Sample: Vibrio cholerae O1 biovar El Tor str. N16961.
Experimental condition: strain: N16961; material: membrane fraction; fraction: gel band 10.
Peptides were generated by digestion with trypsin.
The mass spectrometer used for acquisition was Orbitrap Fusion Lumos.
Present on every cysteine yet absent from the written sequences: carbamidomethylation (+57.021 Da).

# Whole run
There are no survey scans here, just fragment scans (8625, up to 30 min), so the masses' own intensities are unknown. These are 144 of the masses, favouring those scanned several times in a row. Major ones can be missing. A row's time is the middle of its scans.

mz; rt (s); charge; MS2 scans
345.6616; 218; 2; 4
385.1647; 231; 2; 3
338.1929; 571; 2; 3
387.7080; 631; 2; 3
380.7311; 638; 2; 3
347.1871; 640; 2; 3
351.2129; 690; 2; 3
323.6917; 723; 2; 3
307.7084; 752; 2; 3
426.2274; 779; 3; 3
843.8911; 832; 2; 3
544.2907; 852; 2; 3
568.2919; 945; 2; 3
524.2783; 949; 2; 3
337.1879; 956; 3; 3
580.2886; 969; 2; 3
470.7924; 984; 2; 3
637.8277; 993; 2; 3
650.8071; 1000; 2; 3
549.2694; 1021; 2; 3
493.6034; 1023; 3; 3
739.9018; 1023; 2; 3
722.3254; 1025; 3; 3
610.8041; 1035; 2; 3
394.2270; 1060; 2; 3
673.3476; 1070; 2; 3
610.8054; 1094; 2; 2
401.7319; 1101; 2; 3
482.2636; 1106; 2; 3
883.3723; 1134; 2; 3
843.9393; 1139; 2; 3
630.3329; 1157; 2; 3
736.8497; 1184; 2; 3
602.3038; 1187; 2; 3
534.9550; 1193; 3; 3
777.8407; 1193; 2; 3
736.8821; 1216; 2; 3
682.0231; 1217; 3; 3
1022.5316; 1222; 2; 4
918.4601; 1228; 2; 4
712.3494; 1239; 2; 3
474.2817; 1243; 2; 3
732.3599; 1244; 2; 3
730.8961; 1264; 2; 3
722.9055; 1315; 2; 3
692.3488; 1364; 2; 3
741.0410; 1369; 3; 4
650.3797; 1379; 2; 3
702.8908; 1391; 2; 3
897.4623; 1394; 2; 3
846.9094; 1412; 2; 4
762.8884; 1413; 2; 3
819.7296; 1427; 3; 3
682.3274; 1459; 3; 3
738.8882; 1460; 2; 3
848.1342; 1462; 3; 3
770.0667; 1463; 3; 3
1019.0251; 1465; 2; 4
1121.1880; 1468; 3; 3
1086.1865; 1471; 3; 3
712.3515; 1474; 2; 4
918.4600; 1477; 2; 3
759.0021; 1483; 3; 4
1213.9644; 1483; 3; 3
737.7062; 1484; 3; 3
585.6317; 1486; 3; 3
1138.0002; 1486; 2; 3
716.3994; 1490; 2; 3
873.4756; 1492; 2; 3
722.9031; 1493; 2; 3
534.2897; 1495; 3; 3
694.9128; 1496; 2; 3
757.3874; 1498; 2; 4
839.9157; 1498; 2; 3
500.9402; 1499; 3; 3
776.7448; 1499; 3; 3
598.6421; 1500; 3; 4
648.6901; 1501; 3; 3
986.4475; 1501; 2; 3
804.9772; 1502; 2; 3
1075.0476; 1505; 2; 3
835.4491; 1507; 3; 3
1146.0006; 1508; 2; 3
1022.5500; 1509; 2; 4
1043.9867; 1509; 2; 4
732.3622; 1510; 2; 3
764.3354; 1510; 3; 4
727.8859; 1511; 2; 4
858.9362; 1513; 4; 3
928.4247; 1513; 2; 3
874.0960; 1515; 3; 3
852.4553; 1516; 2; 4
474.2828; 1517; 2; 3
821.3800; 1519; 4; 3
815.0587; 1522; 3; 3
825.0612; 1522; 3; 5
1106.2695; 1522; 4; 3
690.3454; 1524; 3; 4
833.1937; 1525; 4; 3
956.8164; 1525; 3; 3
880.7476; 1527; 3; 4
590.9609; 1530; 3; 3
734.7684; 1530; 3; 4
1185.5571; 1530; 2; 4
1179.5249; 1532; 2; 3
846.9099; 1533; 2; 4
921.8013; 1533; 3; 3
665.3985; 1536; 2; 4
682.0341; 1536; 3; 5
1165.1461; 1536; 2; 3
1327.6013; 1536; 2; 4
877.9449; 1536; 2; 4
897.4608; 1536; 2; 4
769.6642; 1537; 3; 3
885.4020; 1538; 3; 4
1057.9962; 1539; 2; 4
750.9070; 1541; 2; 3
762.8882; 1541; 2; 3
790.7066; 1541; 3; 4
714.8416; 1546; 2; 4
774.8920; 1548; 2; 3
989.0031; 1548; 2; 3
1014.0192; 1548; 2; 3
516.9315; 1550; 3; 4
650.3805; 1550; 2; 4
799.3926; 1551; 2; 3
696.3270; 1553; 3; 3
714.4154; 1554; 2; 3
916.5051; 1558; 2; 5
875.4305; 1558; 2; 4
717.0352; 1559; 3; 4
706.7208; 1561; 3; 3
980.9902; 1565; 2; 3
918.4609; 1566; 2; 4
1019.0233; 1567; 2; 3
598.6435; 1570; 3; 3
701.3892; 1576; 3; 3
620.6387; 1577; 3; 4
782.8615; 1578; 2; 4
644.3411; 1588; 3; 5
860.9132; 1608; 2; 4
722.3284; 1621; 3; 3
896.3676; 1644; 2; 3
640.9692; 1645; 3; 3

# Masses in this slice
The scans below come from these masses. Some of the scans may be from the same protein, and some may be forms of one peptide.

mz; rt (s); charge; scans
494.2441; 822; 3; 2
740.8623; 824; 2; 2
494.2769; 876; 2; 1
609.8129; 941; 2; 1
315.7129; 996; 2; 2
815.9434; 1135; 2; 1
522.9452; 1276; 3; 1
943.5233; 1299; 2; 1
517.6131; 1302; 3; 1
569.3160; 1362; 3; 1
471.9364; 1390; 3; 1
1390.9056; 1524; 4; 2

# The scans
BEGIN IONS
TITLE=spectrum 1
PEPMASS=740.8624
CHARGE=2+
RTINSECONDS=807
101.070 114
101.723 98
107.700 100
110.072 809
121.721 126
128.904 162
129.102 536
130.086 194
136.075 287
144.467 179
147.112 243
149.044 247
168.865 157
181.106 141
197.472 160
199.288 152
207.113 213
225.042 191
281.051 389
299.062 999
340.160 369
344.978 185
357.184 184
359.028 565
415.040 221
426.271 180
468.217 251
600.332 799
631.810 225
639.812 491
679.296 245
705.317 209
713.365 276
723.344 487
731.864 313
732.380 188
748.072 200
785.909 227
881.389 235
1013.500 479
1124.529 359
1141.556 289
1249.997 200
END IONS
Candidates:
#1 TTHQFEHPLNEK, 90%
Annotation: immonium H = 110.072, y_5 = 600.332, y_1-H2O = 129.102, y_10++ = 639.812, y_8 = 1013.500, b_3 = 340.160, y_9-NH3 = 1124.529, y_9 = 1141.556, b_4 = 468.217, y_1 = 147.112, b_7 = 881.389, y_1-NH3 = 130.086, immonium Q = 101.070

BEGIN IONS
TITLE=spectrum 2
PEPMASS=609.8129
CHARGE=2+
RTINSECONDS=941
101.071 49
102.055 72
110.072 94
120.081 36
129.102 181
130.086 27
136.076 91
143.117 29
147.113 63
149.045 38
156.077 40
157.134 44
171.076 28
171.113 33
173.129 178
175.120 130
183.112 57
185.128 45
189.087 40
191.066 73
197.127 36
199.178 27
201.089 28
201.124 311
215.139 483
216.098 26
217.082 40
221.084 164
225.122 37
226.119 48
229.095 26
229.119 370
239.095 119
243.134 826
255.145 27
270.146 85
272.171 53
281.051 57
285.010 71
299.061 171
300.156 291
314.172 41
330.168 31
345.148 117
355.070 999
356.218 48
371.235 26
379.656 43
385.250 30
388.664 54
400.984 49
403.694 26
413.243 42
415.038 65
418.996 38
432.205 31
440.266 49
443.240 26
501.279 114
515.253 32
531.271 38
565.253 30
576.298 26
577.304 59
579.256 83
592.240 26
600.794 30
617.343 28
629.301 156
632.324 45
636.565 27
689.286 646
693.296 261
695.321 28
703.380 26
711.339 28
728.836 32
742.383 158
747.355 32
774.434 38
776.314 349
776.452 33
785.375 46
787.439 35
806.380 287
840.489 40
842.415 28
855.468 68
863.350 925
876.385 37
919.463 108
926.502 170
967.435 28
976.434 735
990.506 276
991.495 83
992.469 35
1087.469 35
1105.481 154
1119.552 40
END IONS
Candidates:
#1 VEALLNQM[+15.9949]ER, 99%
Annotation: b_2 = 229.119, a_2 = 201.124, b_3 = 300.156, y_6 = 806.380, y_8 = 990.506, y_5 = 693.296, y_8-CH4SO = 926.502, y_6-CH4SO = 742.383, y_5-CH4SO = 629.301, y_1 = 175.120, y_7 = 919.463, y_4 = 579.256, immonium E = 102.055, y_7-CH4SO = 855.468, immonium Q = 101.071, b_4 = 413.243, y_9 = 1119.552, prec-H2O++ = 600.794, y_6++ = 403.694

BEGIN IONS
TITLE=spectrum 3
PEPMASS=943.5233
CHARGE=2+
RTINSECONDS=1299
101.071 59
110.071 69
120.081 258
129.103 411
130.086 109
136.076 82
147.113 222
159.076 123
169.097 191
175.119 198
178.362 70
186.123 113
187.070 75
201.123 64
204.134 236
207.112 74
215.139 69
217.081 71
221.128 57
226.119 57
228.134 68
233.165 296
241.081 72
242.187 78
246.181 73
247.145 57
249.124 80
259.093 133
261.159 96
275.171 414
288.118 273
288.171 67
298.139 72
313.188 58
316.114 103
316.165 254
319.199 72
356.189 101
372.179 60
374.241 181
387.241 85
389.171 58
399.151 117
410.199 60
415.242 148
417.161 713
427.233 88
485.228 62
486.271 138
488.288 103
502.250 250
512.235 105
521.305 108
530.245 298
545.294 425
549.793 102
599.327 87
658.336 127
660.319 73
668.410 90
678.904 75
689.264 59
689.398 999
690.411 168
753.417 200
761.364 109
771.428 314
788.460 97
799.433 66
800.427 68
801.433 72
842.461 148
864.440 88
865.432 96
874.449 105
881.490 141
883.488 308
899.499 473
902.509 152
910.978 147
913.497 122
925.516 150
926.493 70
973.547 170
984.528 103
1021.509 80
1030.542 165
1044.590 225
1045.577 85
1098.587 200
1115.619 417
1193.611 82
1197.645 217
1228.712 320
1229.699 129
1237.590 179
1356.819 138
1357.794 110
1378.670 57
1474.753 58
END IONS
Candidates:
#1 TGEEIKIAAANVPAFVAGK, 99%
Annotation: y_7 = 689.398, b_4 = 417.161, y_12 = 1115.619, y_3 = 275.171, y_1-H2O = 129.103, y_13 = 1228.712, b_7 = 771.428, b_5 = 530.245, b_3 = 288.118, immonium F = 120.081, PAF internal = 316.165, a_5 = 502.250, y_2 = 204.134, y_11 = 1044.590, y_1 = 147.113, b_12 = 1197.645, b_7-H2O = 753.417, b_11 = 1098.587, PA internal = 169.097, y_4 = 374.241, y_10 = 973.547, y_9 = 902.509, b_8 = 842.461, PAFVA internal = 486.271, EE internal = 259.093, b_6 = 658.336, b_2 = 159.076, b_9 = 913.497, b_4-H2O = 399.151, y_2-H2O = 186.123, y_1-NH3 = 130.086, y_5 = 521.305, b_5-H2O = 512.235, b_10 = 984.528, GEE internal = 316.114, b_11++ = 549.793, y_8 = 788.460, b_12++ = 599.327, IK internal = 242.187, y_14++ = 678.904, GE internal = 187.070, EE-H2O internal = 241.081, VAG internal = 228.134, EEI internal = 372.179, FV internal = 247.145

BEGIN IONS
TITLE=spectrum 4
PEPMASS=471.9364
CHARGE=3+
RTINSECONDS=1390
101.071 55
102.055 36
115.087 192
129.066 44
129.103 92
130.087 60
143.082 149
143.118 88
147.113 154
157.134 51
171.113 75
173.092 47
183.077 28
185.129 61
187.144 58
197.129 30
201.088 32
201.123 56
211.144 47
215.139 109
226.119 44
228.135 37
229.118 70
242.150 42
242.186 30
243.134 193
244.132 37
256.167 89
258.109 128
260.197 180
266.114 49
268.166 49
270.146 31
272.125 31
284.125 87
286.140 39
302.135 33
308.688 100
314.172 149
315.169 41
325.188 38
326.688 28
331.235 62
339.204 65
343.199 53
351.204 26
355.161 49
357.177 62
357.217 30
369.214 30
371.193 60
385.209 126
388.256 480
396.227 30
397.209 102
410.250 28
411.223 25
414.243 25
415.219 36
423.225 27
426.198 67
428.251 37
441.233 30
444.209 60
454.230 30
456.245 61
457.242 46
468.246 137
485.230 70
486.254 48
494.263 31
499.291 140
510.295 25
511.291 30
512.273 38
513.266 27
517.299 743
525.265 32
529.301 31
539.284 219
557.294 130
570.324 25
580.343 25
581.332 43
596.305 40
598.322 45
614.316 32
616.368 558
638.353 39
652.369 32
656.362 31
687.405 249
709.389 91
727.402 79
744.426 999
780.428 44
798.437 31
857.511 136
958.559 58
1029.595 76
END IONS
Candidates:
#1 AALEATLGAVEGALK, 99%
Annotation: y_8 = 744.426, y_5 = 517.299, y_6 = 616.368, y_4 = 388.256, y_7 = 687.405, b_6-H2O = 539.284, LE internal = 243.134, a_2 = 115.087, y_2 = 260.197, y_1 = 147.113, b_2 = 143.082, ALE internal = 314.172, y_5-H2O = 499.291, y_9 = 857.511, b_6 = 557.294, EGA internal = 258.109, b_4 = 385.209, TL internal = 215.139, y_6++ = 308.688, y_1-H2O = 129.103, b_8-H2O = 709.389, b_3 = 256.167, LG-CO internal = 143.118, EAT-H2O internal = 284.125, b_8 = 727.402, y_11 = 1029.595, LG internal = 171.113, VE internal = 229.118, y_3 = 331.235, GAVE internal = 357.177, AL internal = 185.129, b_5 = 456.245, y_1-NH3 = 130.087, EGAL internal = 371.193, TL-CO internal = 187.144, y_10 = 958.559, VE-CO internal = 201.123, GA-CO internal = 101.071, ATLG internal = 343.199, AL-CO internal = 157.134, AT internal = 173.092, GA internal = 129.066, b_9-H2O = 780.428, LGA internal = 242.150, VEG internal = 286.140, a_5 = 428.251, GAV internal = 228.135, LEAT internal = 415.219, immonium E = 102.055, EAT internal = 302.135, EA internal = 201.088, b_7-H2O = 652.369, b_9 = 798.437, a_6 = 529.301, TL-H2O internal = 197.129, a_4 = 357.217, y_2-H2O = 242.186, EA-H2O internal = 183.077

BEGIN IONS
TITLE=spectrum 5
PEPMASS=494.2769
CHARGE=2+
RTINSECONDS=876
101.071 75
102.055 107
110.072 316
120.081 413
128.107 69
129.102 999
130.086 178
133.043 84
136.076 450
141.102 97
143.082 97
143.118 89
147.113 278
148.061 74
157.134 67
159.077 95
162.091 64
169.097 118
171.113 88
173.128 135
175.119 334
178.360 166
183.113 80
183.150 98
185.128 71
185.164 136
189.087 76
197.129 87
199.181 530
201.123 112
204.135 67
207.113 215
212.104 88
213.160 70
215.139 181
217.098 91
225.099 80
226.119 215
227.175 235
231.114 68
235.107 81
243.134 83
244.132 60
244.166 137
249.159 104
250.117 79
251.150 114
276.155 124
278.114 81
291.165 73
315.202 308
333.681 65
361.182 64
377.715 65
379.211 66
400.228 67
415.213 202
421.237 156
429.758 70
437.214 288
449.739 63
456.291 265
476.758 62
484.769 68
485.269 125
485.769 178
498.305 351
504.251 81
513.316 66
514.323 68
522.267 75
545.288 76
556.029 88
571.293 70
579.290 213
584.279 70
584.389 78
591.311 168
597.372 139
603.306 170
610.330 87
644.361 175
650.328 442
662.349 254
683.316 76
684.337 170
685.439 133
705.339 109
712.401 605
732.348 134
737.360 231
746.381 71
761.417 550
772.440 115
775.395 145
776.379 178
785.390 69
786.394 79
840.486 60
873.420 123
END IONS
Candidates:
#1 RILDVDKE, 90%
Annotation: b_6 = 712.401, b_4 = 498.305, prec-NH3++ = 485.769, b_5 = 597.372, prec-H2O++ = 485.269, y_2 = 276.155, immonium E = 102.055, y_1 = 148.061

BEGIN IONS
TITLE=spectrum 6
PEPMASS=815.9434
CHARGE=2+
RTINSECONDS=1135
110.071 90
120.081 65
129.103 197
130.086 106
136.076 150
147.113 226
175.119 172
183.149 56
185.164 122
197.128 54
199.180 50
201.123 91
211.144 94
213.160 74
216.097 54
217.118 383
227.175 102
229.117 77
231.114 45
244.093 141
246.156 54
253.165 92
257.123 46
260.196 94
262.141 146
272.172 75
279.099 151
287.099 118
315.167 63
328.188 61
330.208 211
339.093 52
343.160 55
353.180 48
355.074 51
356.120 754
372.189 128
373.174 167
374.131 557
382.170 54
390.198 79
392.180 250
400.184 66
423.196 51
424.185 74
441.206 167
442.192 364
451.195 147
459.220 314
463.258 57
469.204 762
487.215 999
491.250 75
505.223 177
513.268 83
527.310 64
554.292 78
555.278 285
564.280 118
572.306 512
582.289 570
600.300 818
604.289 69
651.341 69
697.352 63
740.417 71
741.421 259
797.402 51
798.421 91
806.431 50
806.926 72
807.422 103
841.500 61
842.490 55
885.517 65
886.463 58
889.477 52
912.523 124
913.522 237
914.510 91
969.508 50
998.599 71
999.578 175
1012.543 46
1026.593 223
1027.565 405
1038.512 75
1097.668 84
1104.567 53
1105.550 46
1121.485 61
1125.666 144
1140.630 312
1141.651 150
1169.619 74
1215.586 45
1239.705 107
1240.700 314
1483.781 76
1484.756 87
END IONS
Candidates:
#1 YDIVIDATGRPPVSK, 98%
Annotation: y_10 = 1027.565, y_2-NH3 = 217.118, y_11 = 1140.630, b_3 = 392.180, y_1 = 147.113, y_1-H2O = 129.103, b_2 = 279.099, immonium Y = 136.076, y_9 = 912.523, y_12 = 1239.705, y_1-NH3 = 130.086, prec-NH3++ = 807.422, b_14 = 1484.756, b_4 = 491.250, prec-H2O++ = 806.926, y_5 = 527.310, y_8 = 841.500, a_4 = 463.258, b_10 = 1104.567
Likely also present: LRVSVADTALVDQDK (2+), giving y_2 = 262.141, y_3 = 390.198, y_4 = 505.223, y_5 = 604.289, b_7 = 741.421, b_10 = 1026.593, b_11 = 1125.666, b_14 = 1483.781

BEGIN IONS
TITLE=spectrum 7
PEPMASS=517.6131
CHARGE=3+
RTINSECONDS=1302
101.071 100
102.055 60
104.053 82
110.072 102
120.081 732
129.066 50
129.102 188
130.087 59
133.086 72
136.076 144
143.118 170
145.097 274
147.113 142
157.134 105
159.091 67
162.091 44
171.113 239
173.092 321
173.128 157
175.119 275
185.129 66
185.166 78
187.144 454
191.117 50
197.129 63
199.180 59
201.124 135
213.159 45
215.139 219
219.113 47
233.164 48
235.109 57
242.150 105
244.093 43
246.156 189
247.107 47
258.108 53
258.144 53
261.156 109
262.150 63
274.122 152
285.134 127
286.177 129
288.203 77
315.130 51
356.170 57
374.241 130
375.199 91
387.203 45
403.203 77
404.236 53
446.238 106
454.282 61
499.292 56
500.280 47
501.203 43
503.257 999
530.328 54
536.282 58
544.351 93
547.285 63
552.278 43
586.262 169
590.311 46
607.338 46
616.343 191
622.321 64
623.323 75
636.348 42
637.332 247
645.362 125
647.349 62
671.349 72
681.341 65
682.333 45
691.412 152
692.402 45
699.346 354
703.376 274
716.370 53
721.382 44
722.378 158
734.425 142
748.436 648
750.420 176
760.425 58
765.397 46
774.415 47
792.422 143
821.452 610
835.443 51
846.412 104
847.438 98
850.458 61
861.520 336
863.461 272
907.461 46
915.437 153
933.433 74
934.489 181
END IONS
Candidates:
#1 MNKTQLIDFIAEK, 90%
Annotation: immonium F = 120.081, b_6-NH3 = 699.346, y_1-H2O = 129.102, b_5-NH3 = 586.262, y_6 = 722.378, y_1 = 147.113, immonium Q = 101.071, immonium M = 104.053, immonium E = 102.055, y_1-NH3 = 130.087, b_3-H2O = 356.170, y_2-H2O = 258.144, b_6 = 716.370, y_7 = 835.443, y_5-NH3 = 590.311, y_5 = 607.338

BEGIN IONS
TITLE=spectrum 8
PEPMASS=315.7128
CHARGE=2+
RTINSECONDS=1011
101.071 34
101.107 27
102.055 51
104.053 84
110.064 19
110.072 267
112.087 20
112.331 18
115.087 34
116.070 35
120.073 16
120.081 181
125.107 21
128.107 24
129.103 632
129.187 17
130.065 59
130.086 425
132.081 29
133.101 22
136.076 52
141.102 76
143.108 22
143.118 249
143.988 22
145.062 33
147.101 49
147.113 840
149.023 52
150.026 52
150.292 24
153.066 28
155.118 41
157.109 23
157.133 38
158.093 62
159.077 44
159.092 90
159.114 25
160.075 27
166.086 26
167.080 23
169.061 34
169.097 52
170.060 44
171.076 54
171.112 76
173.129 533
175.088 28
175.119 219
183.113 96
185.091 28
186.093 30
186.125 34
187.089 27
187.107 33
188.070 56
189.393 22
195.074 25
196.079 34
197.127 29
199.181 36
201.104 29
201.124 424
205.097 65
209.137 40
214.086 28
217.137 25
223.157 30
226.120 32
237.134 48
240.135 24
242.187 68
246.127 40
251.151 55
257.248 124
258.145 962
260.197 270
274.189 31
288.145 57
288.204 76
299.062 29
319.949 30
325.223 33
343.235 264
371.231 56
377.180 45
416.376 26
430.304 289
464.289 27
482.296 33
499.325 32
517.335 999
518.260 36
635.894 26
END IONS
Candidates: not identified

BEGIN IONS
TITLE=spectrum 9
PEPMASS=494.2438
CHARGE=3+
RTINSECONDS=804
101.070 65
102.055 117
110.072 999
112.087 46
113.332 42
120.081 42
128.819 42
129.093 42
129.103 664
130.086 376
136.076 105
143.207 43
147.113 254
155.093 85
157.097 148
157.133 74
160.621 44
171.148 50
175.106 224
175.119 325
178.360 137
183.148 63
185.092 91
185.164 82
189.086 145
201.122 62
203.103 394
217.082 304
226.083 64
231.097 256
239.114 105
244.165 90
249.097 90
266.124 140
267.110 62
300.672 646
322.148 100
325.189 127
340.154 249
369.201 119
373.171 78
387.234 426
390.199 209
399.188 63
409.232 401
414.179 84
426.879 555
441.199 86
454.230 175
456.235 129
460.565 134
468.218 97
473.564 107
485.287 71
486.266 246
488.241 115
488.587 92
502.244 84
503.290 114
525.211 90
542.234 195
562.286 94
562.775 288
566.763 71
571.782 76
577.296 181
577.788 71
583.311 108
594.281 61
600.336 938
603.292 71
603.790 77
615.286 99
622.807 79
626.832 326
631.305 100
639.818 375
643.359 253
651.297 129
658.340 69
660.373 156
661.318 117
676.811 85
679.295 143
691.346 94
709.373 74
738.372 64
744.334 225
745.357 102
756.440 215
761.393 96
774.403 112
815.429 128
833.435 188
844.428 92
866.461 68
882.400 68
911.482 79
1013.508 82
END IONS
The same neutral mass as scan 1, at another charge and at about the same time. Shared peaks include that scan's b_4, y_1, y_5, y_8 and y_10++.
Candidates:
#1 TTHQFEHPLNEK, 99%
Annotation: immonium H = 110.072, y_5 = 600.336, y_1-H2O = 129.103, y_5++ = 300.672, y_10+++ = 426.879, b_2 = 203.103, y_1-NH3 = 130.086, y_10++ = 639.818, y_9-NH3++ = 562.775, y_1 = 147.113, b_6 = 744.334, a_2 = 175.106, y_3 = 390.199, HQFE internal = 542.234, PLNE internal = 454.230, y_11+++ = 460.565, PLN internal = 325.189, y_6++ = 369.201, immonium E = 102.055, prec-H2O+++ = 488.241, y_5-NH3 = 583.311, y_10-NH3++ = 631.305, b_3-H2O = 322.148, b_5 = 615.286, b_4 = 468.218, y_9-H2O++ = 562.286, b_2-H2O = 185.092, b_7++ = 441.199, FEH internal = 414.179, y_8 = 1013.508, y_3-NH3 = 373.171, b_10++ 13C = 603.790, b_10++ = 603.292, immonium Q = 101.070, b_10-H2O++ = 594.281, immonium F = 120.081

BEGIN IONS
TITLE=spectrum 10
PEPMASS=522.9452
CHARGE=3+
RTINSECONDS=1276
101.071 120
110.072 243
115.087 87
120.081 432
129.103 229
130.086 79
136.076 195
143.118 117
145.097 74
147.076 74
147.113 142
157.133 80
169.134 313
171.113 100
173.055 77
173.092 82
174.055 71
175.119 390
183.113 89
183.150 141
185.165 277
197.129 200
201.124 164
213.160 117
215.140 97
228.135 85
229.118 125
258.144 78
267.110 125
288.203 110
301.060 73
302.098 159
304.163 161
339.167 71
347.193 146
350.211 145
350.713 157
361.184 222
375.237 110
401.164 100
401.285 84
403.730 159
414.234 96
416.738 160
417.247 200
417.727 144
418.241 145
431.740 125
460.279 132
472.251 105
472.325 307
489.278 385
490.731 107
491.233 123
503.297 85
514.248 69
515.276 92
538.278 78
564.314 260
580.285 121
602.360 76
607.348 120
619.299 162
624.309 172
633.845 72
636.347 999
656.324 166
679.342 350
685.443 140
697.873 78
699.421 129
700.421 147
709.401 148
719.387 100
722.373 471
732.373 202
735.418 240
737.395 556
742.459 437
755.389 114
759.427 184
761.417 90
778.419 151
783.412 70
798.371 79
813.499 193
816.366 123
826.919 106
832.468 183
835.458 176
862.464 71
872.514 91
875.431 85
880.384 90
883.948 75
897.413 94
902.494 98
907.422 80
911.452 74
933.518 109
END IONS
Relative to scan 7, this peptide measures about 16.00 Da heavier. Shared peaks include scan 7's y_1, y_5, y_6 and y_7. Moved by the same mass: that scan's b_6 to 732.373.
Candidates:
#1 M[+15.9949]NKTQLIDFIAEK, 90%
Annotation: y_6 = 722.373, immonium F = 120.081, y_1-H2O = 129.103, b_6 = 732.373, y_7 = 835.458, y_3 = 347.193, y_1 = 147.113, y_4 = 460.279, b_4 = 491.233, y_5 = 607.348, immonium Q = 101.071, y_1-NH3 = 130.086, y_2-H2O = 258.144
Likely also present: GGTTHLGLPVFNTVR (3+), giving y_1 = 175.119, y_3 = 375.237, y_4 = 489.278, b_7 = 624.309, y_5 = 636.347, y_6 = 735.418, b_8 = 737.395, y_7 = 832.468, b_10 = 933.518

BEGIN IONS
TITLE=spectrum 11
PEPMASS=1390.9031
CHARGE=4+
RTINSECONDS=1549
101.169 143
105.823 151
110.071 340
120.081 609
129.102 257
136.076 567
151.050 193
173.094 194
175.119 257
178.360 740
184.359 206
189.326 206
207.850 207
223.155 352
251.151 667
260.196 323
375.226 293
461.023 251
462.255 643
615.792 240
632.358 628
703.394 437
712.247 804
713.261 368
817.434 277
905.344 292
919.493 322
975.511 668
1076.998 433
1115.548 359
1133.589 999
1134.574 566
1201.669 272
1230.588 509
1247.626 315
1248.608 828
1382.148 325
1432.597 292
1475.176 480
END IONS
Candidates: no peptide assigned

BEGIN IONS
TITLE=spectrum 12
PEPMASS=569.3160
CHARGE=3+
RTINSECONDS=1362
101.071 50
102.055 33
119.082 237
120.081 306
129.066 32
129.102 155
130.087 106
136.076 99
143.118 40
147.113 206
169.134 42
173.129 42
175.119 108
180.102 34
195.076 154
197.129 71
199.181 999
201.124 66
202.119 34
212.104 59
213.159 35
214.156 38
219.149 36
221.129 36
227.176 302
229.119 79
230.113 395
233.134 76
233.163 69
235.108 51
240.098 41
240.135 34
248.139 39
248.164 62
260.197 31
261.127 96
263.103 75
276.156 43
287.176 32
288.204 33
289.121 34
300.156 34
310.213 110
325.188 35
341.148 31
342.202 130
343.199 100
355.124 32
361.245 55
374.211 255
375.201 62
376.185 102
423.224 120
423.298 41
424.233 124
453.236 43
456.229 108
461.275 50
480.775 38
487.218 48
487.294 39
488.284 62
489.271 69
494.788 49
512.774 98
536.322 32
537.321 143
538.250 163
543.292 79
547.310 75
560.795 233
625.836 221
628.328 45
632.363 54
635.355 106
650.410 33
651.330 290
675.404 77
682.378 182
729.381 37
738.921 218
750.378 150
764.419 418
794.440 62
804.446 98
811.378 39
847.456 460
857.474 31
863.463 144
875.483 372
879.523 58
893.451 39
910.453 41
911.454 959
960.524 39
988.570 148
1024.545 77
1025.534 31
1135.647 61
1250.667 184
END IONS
Candidates:
#1 TQLIDFIAEKADLTK, 99%
Annotation: b_2 = 230.113, y_8 = 875.483, immonium F = 120.081, y_11++ = 625.836, y_13++ = 738.921, y_1 = 147.113, y_11 = 1250.667, y_12++ = 682.378, y_1-H2O = 129.102, y_9 = 988.570, LID internal = 342.202, y_1-NH3 = 130.087, IDF internal = 376.185, b_3 = 343.199, y_7 = 804.446, y_6 = 675.404, y_5 = 547.310, LIDF internal = 489.271, y_14-NH3++ = 794.440, y_2 = 248.164, y_10 = 1135.647, b_2-H2O = 212.104, y_3 = 361.245, immonium Q = 101.071, y_9++ = 494.788, b_3-H2O = 325.188, ADL internal = 300.156, a_2 = 202.119, immonium E = 102.055, y_8-H2O = 857.474

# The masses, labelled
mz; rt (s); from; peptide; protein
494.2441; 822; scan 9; TTHQFEHPLNEK; zapD
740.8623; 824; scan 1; TTHQFEHPLNEK; zapD
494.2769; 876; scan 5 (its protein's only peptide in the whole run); RILDVDKE; Chemotaxis protein PomA (Q9KTL0) (rests on one peptide)
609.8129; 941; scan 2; VEALLNQM[+15.9949]ER; zapD
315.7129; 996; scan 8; not assigned; -
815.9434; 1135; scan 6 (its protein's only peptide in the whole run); YDIVIDATGRPPVSK; cap2 (rests on one peptide)
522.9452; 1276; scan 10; M[+15.9949]NKTQLIDFIAEK; hupA
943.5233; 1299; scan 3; TGEEIKIAAANVPAFVAGK; hupA
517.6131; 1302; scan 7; MNKTQLIDFIAEK; hupA
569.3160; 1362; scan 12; TQLIDFIAEKADLTK; hupA
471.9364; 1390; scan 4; AALEATLGAVEGALK; hupA
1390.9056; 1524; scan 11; not assigned; -

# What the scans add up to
- Scans 1, 2 and 9: 2 peptides of Cell division protein ZapD (zapD, Q9KPE2). These scans cover residues 2-13 and 20-29 of its 246 residues.
- Scans 3, 4, 7, 10 and 12: 4 peptides of DNA-binding protein HU-alpha (hupA, Q9KV83). These scans cover residues 1-18, 23-37 and 65-83 of its 90 residues.